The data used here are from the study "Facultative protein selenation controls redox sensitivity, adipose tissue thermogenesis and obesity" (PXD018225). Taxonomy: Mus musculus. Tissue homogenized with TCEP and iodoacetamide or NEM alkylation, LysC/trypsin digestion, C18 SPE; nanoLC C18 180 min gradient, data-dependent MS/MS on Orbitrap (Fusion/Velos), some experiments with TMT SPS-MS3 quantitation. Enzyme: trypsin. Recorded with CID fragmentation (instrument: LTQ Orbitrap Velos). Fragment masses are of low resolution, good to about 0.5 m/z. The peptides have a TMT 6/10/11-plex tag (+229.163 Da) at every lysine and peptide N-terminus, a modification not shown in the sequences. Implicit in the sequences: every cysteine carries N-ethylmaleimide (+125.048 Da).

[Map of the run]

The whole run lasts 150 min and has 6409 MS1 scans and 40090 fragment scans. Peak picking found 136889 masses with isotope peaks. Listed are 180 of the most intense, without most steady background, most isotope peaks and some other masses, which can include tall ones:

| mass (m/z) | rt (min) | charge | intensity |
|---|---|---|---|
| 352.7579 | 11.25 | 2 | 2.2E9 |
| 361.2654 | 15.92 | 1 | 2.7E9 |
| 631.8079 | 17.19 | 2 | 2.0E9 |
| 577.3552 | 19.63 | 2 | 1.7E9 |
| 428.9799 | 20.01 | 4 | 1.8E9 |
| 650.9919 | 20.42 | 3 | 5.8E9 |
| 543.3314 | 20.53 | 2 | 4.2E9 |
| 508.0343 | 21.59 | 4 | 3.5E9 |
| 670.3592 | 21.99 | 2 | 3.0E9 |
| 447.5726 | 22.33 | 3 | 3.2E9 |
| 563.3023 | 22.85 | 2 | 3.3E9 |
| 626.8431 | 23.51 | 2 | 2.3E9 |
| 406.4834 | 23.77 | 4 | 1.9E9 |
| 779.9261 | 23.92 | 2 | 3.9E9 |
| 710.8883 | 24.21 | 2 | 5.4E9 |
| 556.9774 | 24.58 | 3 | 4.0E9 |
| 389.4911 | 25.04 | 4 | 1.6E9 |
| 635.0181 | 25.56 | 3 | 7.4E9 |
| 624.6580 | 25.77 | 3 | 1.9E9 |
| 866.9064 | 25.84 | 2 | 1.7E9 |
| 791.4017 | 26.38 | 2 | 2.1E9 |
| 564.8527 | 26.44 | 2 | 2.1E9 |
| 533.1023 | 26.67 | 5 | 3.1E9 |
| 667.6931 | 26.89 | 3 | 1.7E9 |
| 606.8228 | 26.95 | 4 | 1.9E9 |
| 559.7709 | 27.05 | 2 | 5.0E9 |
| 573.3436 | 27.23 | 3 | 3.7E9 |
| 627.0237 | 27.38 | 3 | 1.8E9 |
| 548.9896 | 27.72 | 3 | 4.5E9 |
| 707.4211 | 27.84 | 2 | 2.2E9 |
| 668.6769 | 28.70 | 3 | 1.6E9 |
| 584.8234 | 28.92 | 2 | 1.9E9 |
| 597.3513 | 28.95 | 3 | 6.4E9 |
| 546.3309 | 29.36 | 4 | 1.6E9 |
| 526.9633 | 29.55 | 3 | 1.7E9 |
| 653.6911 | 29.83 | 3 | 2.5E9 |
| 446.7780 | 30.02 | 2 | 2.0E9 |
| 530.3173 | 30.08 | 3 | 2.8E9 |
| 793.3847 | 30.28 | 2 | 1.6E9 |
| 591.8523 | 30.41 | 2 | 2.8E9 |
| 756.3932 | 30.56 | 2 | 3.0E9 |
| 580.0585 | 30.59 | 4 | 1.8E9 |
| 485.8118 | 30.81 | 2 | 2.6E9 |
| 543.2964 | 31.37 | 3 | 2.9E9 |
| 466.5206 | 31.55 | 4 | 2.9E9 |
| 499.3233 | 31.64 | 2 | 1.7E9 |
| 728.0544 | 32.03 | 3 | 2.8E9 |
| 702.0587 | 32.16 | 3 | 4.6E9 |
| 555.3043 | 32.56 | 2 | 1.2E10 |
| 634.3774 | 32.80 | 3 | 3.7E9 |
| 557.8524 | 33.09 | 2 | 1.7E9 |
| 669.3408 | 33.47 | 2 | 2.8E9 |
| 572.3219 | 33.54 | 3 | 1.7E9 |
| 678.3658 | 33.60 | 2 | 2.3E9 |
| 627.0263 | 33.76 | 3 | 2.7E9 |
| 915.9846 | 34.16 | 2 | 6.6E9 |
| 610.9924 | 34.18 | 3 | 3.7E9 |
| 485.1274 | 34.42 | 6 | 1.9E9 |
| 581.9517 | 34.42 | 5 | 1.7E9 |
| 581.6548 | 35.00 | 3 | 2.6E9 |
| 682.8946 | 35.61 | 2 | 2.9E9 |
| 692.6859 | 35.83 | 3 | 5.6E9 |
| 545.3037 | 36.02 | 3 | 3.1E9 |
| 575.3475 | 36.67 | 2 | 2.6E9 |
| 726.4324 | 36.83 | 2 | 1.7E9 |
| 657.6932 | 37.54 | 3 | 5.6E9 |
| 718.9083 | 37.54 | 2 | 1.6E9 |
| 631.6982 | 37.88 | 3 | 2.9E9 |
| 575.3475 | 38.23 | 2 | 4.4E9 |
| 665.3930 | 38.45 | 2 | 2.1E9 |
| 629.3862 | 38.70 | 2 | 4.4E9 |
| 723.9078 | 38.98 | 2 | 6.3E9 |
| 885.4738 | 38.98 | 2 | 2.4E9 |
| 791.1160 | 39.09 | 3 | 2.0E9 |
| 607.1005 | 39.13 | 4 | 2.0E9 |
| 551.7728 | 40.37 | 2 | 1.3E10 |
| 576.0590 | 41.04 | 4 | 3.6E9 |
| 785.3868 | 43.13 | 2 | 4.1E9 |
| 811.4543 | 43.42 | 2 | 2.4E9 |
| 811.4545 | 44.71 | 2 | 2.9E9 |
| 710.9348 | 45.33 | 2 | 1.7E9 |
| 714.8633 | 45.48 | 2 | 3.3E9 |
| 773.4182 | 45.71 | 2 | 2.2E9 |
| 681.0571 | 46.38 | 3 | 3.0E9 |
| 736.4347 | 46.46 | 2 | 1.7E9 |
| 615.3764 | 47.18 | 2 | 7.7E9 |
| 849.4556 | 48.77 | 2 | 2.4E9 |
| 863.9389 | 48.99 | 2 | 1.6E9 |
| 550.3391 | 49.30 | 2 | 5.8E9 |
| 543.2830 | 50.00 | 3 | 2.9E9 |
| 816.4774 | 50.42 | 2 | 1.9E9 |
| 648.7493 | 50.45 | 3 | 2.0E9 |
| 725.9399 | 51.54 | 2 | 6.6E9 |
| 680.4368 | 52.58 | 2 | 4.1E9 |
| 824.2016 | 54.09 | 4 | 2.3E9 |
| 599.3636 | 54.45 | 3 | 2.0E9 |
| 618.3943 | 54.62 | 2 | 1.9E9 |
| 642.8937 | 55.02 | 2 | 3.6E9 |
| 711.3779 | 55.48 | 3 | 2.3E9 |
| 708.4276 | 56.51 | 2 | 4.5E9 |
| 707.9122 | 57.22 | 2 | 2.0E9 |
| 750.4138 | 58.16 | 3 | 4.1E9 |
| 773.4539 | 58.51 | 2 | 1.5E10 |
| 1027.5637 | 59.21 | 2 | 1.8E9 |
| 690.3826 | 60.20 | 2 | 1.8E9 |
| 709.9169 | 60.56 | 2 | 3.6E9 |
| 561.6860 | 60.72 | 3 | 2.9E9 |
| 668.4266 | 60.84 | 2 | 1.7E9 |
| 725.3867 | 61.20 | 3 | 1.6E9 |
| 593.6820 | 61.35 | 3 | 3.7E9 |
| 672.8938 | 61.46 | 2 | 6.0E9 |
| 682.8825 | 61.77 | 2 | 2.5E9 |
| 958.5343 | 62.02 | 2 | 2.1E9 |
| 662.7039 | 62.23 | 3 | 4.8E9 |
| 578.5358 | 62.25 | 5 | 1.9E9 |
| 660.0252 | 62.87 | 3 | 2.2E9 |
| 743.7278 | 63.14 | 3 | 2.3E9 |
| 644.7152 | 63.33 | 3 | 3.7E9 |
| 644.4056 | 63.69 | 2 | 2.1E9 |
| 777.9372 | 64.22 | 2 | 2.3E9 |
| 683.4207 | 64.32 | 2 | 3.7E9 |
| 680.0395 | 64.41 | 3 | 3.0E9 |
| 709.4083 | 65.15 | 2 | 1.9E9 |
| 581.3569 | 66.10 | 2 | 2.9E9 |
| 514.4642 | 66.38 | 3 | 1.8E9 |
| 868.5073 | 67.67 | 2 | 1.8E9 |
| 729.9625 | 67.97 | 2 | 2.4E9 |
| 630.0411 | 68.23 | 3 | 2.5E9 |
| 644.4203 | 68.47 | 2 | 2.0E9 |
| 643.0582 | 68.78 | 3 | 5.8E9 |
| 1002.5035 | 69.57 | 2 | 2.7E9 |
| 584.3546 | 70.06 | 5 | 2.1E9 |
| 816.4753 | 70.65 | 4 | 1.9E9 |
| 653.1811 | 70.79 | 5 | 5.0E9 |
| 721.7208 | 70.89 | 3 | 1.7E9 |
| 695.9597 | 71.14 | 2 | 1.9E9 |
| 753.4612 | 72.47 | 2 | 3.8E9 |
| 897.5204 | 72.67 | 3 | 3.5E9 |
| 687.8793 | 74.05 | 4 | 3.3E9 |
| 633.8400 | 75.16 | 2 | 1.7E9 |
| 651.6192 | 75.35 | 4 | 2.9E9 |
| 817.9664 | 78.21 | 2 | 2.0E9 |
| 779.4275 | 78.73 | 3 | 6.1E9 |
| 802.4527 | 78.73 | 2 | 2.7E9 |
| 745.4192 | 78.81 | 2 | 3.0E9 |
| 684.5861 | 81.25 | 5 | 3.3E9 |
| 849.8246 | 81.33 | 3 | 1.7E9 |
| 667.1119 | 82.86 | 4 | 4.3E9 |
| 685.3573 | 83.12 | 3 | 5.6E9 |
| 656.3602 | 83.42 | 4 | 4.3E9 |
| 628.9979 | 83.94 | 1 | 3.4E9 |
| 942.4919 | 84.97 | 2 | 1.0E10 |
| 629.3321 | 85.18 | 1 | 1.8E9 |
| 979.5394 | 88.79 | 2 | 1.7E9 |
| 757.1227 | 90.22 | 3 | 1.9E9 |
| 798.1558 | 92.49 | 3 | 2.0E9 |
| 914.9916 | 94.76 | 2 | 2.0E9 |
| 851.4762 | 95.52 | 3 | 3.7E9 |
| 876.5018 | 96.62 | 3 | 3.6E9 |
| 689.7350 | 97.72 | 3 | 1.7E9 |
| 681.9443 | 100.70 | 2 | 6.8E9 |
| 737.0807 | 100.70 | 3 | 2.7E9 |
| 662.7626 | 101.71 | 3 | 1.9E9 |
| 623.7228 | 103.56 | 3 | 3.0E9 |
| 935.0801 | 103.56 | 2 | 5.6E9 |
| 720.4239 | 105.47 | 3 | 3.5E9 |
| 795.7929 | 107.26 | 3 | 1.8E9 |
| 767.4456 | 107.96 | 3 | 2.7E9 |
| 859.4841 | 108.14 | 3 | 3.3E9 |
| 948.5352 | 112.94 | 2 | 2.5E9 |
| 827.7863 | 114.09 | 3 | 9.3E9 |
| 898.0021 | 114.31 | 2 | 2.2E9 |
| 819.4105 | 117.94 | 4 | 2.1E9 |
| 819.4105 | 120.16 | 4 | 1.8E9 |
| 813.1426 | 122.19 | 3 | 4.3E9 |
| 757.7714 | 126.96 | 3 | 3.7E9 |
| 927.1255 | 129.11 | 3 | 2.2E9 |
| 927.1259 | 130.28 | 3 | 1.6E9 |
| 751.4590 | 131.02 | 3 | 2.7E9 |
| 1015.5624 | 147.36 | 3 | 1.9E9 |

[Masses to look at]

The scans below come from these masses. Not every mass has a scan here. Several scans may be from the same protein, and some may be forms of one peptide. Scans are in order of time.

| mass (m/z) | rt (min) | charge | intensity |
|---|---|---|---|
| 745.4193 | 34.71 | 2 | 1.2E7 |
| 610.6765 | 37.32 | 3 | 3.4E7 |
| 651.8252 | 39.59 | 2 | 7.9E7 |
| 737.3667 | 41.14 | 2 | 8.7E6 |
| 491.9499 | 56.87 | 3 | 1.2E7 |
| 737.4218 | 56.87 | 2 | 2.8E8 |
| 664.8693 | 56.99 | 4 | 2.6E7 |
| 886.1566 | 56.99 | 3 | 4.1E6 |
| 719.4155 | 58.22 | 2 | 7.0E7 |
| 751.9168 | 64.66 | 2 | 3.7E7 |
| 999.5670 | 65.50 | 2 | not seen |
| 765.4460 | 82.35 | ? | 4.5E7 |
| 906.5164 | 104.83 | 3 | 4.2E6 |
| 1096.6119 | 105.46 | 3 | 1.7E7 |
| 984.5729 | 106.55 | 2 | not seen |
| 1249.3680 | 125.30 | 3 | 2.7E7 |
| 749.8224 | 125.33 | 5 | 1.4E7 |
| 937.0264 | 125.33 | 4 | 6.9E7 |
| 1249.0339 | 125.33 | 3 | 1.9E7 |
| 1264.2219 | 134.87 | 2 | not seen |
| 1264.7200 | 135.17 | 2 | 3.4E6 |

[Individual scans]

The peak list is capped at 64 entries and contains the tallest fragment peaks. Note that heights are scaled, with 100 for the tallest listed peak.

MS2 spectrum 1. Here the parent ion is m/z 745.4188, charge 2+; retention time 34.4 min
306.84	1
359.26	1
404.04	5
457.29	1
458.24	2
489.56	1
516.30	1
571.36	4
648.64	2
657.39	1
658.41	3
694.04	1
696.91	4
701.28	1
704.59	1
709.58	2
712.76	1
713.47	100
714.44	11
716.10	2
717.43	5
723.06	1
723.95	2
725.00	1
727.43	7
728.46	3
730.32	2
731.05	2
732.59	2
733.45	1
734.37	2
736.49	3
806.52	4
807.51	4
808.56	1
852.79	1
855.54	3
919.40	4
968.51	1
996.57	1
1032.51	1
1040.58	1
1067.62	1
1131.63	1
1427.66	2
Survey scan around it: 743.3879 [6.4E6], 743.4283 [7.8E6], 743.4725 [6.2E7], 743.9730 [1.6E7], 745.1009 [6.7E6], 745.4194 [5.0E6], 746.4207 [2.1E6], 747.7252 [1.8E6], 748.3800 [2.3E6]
Sequence: EVLPLM(+15.99)TAAGSR
P(correct): 90%
Protein: NLR family member X1 (Nlrx1, Q3TL44)
Assigned peaks: 458.24 (b2); 571.36 (b3); 736.49 (parent-H2O^2); 919.40 (y9)

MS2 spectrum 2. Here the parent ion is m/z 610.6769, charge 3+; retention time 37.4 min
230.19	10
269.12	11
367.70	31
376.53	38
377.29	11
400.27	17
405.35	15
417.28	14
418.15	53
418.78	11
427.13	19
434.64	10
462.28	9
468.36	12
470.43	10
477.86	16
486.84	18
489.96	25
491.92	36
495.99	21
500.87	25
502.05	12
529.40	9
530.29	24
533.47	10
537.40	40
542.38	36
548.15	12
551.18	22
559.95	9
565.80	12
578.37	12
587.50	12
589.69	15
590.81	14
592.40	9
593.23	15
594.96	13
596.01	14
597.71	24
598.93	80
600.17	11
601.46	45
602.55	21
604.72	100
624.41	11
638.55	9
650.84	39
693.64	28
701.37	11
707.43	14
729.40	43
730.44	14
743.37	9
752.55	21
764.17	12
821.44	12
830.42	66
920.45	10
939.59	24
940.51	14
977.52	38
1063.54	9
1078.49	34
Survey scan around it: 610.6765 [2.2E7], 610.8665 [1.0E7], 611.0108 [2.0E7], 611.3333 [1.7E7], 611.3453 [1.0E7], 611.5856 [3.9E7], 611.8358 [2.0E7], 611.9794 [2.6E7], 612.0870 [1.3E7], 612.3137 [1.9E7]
Sequence: GLHSQTFTQALLER
P(correct): 99%
Protein: Ribosomal biogenesis protein LAS1L (Las1l, A2BE28)
Assigned peaks: 269.12 (b3^2); 400.27 (b2); 417.28 (y3); 477.86 (y12^3); 491.92 (b7-H2O^2); 500.87 (b7^2); 530.29 (y4); 537.40 (b3); 542.38 (b8-H2O^2); 551.18 (b8^2); 601.46 (y5); 602.55 (y5+i); 604.72 (parent-H2O^3); 624.41 (b4); 650.84 (b10^2); 729.40 (y6); 730.44 (y6+i); 752.55 (b5); 830.42 (y7); 977.52 (y8); 1078.49 (y9)

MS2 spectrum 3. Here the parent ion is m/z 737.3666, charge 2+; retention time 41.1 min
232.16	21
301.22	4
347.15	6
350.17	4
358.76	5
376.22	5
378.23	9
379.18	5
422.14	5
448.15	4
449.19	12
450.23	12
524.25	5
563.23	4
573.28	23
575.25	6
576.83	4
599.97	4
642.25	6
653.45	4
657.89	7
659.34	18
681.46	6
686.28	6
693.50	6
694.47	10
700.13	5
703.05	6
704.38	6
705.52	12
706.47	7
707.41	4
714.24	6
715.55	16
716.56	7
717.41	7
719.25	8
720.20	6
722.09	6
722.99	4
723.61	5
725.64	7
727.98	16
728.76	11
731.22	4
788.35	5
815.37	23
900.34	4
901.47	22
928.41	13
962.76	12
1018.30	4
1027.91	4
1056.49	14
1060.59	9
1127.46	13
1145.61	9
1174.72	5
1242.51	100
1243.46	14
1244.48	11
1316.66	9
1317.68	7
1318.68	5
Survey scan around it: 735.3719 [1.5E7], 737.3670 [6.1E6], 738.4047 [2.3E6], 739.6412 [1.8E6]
Sequence: CDLEIQAN(+0.98)GR
P(correct): 99%
Protein: Protein-glutamine gamma-glutamyltransferase 2 (Tgm2, P21981)
Assigned peaks: 232.16 (y2); 347.15 (y3); 573.28 (b2); 642.25 (y6-NH3); 659.34 (y6); 686.28 (b3); 788.35 (y7); 815.37 (b4); 901.47 (y8); 928.41 (b5); 1056.49 (b6); 1127.46 (b7); 1242.51 (b8); 1243.46 (b8+i)

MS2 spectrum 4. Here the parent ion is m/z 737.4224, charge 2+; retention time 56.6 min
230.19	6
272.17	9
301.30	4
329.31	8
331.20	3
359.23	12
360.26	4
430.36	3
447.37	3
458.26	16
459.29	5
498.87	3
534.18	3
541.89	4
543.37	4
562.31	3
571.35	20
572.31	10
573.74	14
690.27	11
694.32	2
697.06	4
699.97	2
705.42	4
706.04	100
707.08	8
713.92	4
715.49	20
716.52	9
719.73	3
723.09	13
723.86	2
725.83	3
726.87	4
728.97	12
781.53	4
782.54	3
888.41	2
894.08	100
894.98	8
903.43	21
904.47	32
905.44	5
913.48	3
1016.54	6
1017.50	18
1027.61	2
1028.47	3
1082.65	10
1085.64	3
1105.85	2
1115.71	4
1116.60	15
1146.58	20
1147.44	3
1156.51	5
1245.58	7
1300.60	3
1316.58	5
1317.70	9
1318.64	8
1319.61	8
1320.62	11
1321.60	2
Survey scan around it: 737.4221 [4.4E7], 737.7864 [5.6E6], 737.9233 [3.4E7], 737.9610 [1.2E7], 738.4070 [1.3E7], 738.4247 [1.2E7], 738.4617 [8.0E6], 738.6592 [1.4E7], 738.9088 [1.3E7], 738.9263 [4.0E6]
Against scan 1, this peptide measures about 15.99 Da lighter. Shared peaks include scan 1's b2 and b3. Shifted by that mass: scan 1's y9 to 903.43.
Sequence: EVLPLMTAAGSR
P(correct): 90%
Protein: NLR family member X1 (Nlrx1, Q3TL44)
Assigned peaks: 331.20 (a1); 359.23 (b1); 430.36 (a2); 458.26 (b2); 459.29 (b2+i); 543.37 (a3); 562.31 (y6); 571.35 (b3); 572.31 (b3+i); 781.53 (b5); 782.54 (b5+i); 903.43 (y9); 1016.54 (y10); 1115.71 (y11)

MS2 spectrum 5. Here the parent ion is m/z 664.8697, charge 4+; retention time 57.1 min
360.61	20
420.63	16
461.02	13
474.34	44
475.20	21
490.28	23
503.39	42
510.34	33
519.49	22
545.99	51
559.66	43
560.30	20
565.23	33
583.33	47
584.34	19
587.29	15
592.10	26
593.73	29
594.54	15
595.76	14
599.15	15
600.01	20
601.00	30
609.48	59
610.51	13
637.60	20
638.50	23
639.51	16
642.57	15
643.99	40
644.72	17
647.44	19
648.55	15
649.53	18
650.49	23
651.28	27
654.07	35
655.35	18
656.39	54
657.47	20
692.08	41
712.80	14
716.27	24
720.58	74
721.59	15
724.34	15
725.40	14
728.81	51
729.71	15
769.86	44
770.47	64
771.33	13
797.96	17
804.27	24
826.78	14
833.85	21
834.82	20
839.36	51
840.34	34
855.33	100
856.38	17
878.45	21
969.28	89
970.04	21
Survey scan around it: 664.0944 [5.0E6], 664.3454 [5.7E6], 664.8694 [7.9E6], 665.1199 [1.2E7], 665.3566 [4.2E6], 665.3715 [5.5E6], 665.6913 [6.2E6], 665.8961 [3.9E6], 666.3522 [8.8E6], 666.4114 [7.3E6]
Sequence: NPAAHCGIVGFKPSYGLVSR
P(correct): 99%
Protein: Glutamyl-tRNA(Gln) amidotransferase subunit A, mitochondrial (Qrsl1, Q9CZN8)
Assigned peaks: 474.34 (y4); 503.39 (b7^2); 583.33 (b4); 584.34 (b4+i); 609.48 (b9^2); 692.08 (y10^2); 720.58 (y11^2 or b5); 728.81 (b16^3); 769.86 (y12^2); 826.78 (y13^2); 855.33 (y14^2); 878.45 (y8); 969.28 (y15^2)

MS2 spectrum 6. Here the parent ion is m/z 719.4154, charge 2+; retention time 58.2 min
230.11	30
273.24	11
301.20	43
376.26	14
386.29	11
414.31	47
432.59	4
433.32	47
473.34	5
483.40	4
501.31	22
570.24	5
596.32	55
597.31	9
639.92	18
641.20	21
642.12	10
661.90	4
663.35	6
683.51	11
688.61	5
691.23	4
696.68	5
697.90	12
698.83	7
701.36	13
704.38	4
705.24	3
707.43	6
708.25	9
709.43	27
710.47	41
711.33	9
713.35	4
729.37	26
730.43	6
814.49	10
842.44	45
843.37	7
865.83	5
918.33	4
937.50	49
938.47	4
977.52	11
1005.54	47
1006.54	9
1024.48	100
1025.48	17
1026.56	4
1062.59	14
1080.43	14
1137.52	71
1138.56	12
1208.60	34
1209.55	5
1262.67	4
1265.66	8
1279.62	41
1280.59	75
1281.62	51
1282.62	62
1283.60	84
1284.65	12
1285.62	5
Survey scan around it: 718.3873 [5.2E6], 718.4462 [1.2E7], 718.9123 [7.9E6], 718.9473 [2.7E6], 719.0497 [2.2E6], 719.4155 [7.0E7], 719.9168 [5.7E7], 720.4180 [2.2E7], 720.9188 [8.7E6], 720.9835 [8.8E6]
Sequence: ALSCLYGK
P(correct): 99%
Protein: Kynurenine--oxoglutarate transaminase 3 (Kyat3, Q71RI9)
Assigned peaks: 273.24 (a1); 301.20 (b1); 376.26 (y1); 386.29 (a2); 414.31 (b2); 433.32 (y2); 473.34 (a3); 483.40 (b3-H2O); 501.31 (b3); 596.32 (y3); 597.31 (y3+i); 701.36 (a4); 709.43 (y4); 710.47 (parent-H2O^2); 729.37 (b4); 730.43 (b4+i); 814.49 (a5); 842.44 (b5); 843.37 (b5+i); 937.50 (y5); 938.47 (y5+i); 977.52 (a6); 1005.54 (b6); 1024.48 (y6); 1025.48 (y6+i); 1062.59 (b7); 1137.52 (y7); 1138.56 (y7+i)

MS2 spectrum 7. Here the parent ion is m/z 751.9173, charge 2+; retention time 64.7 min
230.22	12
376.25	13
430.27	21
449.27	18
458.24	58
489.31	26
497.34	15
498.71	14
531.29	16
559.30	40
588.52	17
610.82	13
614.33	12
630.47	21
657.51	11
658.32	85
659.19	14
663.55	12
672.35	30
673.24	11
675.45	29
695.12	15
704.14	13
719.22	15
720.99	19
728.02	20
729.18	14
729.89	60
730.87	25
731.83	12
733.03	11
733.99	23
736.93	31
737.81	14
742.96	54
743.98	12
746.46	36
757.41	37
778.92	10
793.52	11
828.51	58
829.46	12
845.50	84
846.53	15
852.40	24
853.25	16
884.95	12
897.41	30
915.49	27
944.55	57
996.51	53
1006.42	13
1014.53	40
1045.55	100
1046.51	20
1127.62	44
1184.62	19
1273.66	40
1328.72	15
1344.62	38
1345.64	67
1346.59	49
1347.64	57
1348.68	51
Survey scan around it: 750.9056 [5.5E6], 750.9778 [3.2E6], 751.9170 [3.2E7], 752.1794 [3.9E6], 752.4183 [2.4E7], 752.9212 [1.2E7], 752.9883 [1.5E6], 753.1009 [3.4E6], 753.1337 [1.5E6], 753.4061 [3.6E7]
Sequence: CTVVASVLGSGR
P(correct): 99%
Protein: NLR family member X1 (Nlrx1, Q3TL44)
Assigned peaks: 376.25 (y4); 430.27 (a1); 458.24 (b1); 489.31 (y5); 531.29 (a2); 559.30 (b2); 630.47 (a3); 658.32 (b3); 659.19 (b3+i); 675.45 (y7); 742.96 (parent-H2O^2); 746.46 (y8); 757.41 (b4); 828.51 (b5); 829.46 (b5+i); 845.50 (y9); 846.53 (y9+i); 915.49 (b6); 944.55 (y10); 996.51 (b7-H2O); 1014.53 (b7); 1045.55 (y11); 1046.51 (y11+i); 1127.62 (b8); 1184.62 (b9); 1328.72 (b11)

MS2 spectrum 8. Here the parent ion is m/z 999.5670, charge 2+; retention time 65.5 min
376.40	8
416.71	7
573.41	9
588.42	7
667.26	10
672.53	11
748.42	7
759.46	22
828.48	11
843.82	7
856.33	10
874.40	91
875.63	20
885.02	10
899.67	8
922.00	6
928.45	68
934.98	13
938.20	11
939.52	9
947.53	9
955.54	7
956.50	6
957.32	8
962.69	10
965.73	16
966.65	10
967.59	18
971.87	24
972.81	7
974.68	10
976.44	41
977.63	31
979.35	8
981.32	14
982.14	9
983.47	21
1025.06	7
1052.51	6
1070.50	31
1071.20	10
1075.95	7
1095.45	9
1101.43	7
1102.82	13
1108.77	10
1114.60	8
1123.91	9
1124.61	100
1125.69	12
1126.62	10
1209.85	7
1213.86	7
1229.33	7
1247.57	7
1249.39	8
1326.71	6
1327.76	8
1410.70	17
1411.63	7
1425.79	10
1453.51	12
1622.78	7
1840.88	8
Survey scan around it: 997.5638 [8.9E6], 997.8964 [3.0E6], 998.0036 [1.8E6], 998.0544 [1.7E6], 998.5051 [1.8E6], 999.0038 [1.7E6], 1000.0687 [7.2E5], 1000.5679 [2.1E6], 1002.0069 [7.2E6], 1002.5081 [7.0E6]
Sequence: S(+27.99)VEVSDPVPAGDLVK
P(correct): 85%
Other contenders: none of these (confidence 15%)
Protein: Protein-glutamine gamma-glutamyltransferase 2 (Tgm2, P21981)
Assigned peaks: 376.40 (y1); 573.41 (b3); 588.42 (y3); 672.53 (b4); 759.46 (b5); 856.33 (b6-H2O); 874.40 (b6); 928.45 (y7); 1052.51 (b8-H2O); 1070.50 (b8); 1124.61 (y9); 1125.69 (y9+i); 1326.71 (y11); 1410.70 (b12); 1411.63 (b12+i); 1425.79 (y12); 1622.78 (b14)

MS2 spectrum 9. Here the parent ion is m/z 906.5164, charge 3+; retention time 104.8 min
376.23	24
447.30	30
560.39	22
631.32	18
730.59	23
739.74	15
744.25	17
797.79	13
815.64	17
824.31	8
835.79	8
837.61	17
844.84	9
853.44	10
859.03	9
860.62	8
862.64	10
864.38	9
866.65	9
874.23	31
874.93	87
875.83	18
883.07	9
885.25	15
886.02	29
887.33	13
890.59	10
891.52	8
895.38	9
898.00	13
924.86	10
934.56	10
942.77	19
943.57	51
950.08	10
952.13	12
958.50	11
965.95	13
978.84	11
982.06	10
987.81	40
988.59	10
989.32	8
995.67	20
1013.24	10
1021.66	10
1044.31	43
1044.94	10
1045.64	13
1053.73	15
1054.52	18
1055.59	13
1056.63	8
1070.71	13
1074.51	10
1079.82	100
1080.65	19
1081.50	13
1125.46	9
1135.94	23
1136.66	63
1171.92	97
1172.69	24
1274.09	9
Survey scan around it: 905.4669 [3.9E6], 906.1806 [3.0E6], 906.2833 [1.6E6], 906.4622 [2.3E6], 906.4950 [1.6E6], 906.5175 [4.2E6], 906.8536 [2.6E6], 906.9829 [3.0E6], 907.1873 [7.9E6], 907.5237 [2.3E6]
Sequence: QLQELNVAYNGAGDTVALALAK
P(correct): 90%
Protein: NLR family member X1 (Nlrx1, Q3TL44)
Assigned peaks: 376.23 (y1); 447.30 (y2); 560.39 (y3); 631.32 (y4); 730.59 (b11^2); 815.64 (y6); 952.13 (b16^2); 987.81 (b17^2); 995.67 (y18^2); 1044.31 (b18^2); 1054.52 (b7); 1055.59 (b7+i); 1070.71 (b19-H2O^2); 1079.82 (b19^2); 1171.92 (b21^2)

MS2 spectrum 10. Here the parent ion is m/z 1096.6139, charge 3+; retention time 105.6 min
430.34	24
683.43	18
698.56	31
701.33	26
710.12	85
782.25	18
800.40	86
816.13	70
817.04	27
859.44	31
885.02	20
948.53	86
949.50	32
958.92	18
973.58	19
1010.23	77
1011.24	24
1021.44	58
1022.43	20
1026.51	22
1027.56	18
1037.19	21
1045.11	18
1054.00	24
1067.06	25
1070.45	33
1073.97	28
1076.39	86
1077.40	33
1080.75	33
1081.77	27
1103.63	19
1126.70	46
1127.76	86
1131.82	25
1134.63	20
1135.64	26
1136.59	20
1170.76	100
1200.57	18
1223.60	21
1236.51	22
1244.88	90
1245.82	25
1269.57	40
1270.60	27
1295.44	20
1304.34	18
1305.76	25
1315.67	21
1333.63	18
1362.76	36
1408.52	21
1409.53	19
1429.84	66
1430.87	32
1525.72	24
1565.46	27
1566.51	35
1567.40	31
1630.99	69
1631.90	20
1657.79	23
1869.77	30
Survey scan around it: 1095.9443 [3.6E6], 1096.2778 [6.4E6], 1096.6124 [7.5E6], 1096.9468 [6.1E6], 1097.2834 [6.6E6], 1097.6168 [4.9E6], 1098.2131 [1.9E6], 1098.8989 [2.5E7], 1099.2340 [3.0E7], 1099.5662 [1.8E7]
Sequence: AEPSSVPEAGDFQLPDIKPFTNIK
P(correct): 90%
Protein: Protein mono-ADP-ribosyltransferase PARP4 (Parp4, E9PYK3)
Assigned peaks: 430.34 (b2); 701.33 (b5); 710.12 (y8^2); 800.40 (b6); 816.13 (y10^2); 948.53 (y6); 949.50 (y6+i); 1010.23 (y13^2); 1026.51 (b8); 1131.82 (y16^2); 1170.76 (b18^2); 1244.88 (y18^2); 1269.57 (b11); 1270.60 (b11+i); 1305.76 (y7); 1429.84 (y22^2); 1630.99 (y10); 1631.90 (y10+i); 1657.79 (b14); 1869.77 (b16)

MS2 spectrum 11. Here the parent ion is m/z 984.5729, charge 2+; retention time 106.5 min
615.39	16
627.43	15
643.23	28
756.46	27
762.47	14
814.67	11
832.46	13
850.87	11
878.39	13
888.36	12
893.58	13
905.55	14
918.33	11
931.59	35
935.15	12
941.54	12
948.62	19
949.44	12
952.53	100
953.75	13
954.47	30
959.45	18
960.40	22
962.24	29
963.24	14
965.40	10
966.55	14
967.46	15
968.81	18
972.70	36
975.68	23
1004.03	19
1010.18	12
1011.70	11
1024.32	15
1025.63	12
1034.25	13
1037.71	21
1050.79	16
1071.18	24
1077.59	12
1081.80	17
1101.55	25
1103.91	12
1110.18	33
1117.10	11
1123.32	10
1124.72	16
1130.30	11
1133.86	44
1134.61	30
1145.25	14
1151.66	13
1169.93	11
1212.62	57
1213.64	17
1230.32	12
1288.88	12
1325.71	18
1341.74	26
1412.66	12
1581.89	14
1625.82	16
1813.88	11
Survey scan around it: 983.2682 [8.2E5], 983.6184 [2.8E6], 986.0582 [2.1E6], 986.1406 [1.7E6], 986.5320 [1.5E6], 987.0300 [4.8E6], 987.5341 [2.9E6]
Sequence: LGNELPLAVASTADLVR
P(correct): 90%
Protein: Ribosomal biogenesis protein LAS1L (Las1l, A2BE28)
Assigned peaks: 615.39 (a4); 643.23 (b4); 756.46 (b5); 832.46 (y8); 931.59 (y9); 948.62 (b7-H2O); 966.55 (b7); 975.68 (parent-H2O^2); 1037.71 (b8); 1212.62 (y12); 1213.64 (y12+i); 1325.71 (y13); 1581.89 (b14); 1625.82 (y16)

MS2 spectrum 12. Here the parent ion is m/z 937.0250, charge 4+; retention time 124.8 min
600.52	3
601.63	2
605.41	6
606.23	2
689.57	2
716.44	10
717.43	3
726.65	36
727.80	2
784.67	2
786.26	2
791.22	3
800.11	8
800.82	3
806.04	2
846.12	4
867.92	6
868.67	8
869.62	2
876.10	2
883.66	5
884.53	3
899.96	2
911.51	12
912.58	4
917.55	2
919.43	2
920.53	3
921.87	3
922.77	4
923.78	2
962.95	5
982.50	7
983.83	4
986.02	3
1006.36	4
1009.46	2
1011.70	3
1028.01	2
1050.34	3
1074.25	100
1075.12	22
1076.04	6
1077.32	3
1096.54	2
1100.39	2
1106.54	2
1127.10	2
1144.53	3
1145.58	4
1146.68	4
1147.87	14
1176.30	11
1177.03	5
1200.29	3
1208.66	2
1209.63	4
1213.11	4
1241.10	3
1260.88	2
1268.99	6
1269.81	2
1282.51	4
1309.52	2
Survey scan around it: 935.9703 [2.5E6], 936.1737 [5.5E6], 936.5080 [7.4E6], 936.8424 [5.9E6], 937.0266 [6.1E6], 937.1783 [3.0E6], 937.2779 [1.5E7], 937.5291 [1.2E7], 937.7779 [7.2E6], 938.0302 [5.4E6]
Sequence: LAADPSVVNLGQGFPDISPPSYVKEELSK
P(correct): 90%
Protein: Kynurenine--oxoglutarate transaminase 3 (Kyat3, Q71RI9)
Assigned peaks: 716.44 (y15^3); 726.65 (b13^2); 911.51 (y12^2); 982.50 (b8); 1074.25 (y15^2); 1096.54 (b9); 1147.87 (y16^2); 1176.30 (y17^2); 1209.63 (b10)

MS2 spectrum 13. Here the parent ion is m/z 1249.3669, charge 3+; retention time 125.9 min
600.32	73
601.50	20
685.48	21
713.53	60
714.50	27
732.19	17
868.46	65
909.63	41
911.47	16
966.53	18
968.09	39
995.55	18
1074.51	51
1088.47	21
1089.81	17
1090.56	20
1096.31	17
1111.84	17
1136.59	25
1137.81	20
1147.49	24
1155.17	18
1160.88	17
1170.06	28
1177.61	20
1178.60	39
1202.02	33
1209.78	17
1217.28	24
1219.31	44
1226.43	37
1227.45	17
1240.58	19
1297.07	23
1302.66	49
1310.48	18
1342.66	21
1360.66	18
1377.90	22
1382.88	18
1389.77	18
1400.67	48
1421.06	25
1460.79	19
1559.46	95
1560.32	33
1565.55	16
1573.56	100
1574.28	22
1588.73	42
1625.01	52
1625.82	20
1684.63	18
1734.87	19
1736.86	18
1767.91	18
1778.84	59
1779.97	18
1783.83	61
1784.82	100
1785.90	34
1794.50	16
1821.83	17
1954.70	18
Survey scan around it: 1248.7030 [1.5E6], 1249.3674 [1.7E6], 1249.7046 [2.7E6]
Sequence: LAADPSVVNLGQGFPDISPPSYVKEELSK isolated at M+1
P(correct): 90%
Protein: Kynurenine--oxoglutarate transaminase 3 (Kyat3, Q71RI9)
Assigned peaks: 600.32 (b4); 601.50 (b4+i); 911.47 (y12^2); 968.09 (y13^2); 1074.51 (y15^2); 1147.49 (y16^2); 1209.78 (b10); 1219.31 (b22-H2O^2); 1240.58 (y18^2); 1377.90 (b12-NH3); 1573.56 (y25^2); 1734.87 (y11); 1821.83 (y12)

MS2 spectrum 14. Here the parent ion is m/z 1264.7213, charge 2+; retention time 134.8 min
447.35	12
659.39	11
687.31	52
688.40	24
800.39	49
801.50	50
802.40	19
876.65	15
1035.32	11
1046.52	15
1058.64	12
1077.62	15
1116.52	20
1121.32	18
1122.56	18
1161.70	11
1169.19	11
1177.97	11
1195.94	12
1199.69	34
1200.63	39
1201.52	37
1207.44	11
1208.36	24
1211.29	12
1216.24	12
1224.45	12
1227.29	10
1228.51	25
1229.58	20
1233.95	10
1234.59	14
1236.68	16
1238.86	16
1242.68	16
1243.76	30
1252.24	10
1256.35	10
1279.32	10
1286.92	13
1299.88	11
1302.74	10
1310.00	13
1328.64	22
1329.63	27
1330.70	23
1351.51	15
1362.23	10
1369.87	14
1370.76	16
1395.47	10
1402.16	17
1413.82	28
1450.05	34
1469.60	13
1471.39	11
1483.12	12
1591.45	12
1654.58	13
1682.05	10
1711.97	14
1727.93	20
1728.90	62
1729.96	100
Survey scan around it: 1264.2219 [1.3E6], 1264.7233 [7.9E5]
Sequence: DVNEIPFANVPN(+0.98)ISELVAK
P(correct): 35%
Other contenders: DVNEIPFANVPNISELVAK isolated at M+1 (confidence 25%); none of these (confidence 40%)
The extra dalton could be deamidation or an isotope peak.
Protein: Protein mono-ADP-ribosyltransferase PARP4 (Parp4, E9PYK3), if the peptide is right
Assigned peaks for the leading candidate: 447.35 (y2); 659.39 (y4); 687.31 (b4); 688.40 (b4+i); 800.39 (b5); 1200.63 (y9); 1201.52 (y9+i); 1328.64 (b10); 1413.82 (y11); 1728.90 (y14)

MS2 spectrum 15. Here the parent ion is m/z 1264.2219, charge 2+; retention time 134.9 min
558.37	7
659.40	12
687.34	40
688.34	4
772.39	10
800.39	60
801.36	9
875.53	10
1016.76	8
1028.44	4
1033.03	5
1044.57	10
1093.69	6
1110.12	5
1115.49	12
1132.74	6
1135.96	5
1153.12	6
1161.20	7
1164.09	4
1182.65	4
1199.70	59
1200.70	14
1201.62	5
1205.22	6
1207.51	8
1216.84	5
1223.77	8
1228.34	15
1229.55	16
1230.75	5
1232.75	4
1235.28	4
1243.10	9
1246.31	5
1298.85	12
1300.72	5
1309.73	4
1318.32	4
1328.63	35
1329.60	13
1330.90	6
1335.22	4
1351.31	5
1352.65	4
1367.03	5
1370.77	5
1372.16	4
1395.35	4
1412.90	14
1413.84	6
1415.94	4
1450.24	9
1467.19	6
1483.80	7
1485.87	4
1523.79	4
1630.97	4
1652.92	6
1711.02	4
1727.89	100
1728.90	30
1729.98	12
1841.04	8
Sequence: DVNEIPFANVPNISELVAK
P(correct): 99%
Protein: Protein mono-ADP-ribosyltransferase PARP4 (Parp4, E9PYK3)
Assigned peaks: 558.37 (b3); 659.40 (y4); 687.34 (b4); 688.34 (b4+i); 772.39 (a5); 800.39 (b5); 801.36 (b5+i); 875.53 (y6); 1044.57 (b7); 1115.49 (b8); 1182.65 (y9-NH3); 1199.70 (y9); 1200.70 (y9+i); 1229.55 (b9); 1230.75 (b9+i); 1298.85 (y10); 1300.72 (a10); 1328.63 (b10); 1329.60 (b10+i); 1412.90 (y11); 1413.84 (y11+i); 1483.80 (y12); 1630.97 (y13); 1652.92 (b13); 1711.02 (y14-NH3); 1727.89 (y14); 1728.90 (y14+i); 1841.04 (y15)

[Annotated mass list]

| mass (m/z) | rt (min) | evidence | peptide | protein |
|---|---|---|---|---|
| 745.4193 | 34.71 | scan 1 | EVLPLM(+15.99)TAAGSR | Nlrx1 |
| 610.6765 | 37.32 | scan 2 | GLHSQTFTQALLER | Las1l |
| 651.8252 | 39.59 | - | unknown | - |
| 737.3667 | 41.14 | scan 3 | CDLEIQAN(+0.98)GR | Tgm2 |
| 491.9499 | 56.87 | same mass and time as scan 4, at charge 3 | EVLPLMTAAGSR | Nlrx1 |
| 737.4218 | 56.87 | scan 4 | EVLPLMTAAGSR | Nlrx1 |
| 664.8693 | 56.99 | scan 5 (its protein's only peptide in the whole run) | NPAAHCGIVGFKPSYGLVSR | Qrsl1 (rests on one peptide) |
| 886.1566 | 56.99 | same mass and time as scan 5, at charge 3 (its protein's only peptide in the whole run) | NPAAHCGIVGFKPSYGLVSR | Qrsl1 (rests on one peptide) |
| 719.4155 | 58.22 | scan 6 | ALSCLYGK | Kyat3 |
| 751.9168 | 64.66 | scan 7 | CTVVASVLGSGR | Nlrx1 |
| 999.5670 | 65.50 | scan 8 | S(+27.99)VEVSDPVPAGDLVK | Tgm2 |
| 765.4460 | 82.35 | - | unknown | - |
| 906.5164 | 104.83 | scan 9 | QLQELNVAYNGAGDTVALALAK | Nlrx1 |
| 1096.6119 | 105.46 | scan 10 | AEPSSVPEAGDFQLPDIKPFTNIK | Parp4 |
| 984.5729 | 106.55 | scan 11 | LGNELPLAVASTADLVR | Las1l |
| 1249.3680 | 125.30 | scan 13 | LAADPSVVNLGQGFPDISPPSYVKEELSK isolated at M+1 | Kyat3 |
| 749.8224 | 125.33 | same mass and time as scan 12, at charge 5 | LAADPSVVNLGQGFPDISPPSYVKEELSK | Kyat3 |
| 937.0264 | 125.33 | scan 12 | LAADPSVVNLGQGFPDISPPSYVKEELSK | Kyat3 |
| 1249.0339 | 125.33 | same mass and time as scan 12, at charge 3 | LAADPSVVNLGQGFPDISPPSYVKEELSK | Kyat3 |
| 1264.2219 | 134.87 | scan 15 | DVNEIPFANVPNISELVAK | Parp4 |
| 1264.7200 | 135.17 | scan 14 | DVNEIPFANVPN(+0.98)ISELVAK (only a guess) | Parp4, if the peptide is right |

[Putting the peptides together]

- Scans 1, 4, 7 and 9: 3 peptides of NLR family member X1 (Nlrx1, Q3TL44). These scans cover residues 225-236, 713-724 and 836-857 of its 975 residues.
- Scans 2 and 11: 2 peptides of Ribosomal biogenesis protein LAS1L (Las1l, A2BE28). These scans cover residues 65-81 and 372-385 of its 776 residues.
- Scans 3 and 8: 2 peptides of Protein-glutamine gamma-glutamyltransferase 2 (Tgm2, P21981). These scans cover residues 10-19 and 634-648 of its 686 residues.
- Scans 6, 12 and 13: 2 peptides of Kynurenine--oxoglutarate transaminase 3 (Kyat3, Q71RI9). These scans cover residues 60-88 and 110-117 of its 455 residues.
- Scans 10 and 15: 2 peptides of Protein mono-ADP-ribosyltransferase PARP4 (Parp4, E9PYK3). These scans cover residues 580-603 and 1175-1193 of its 1969 residues. Scan 14 may belong here too.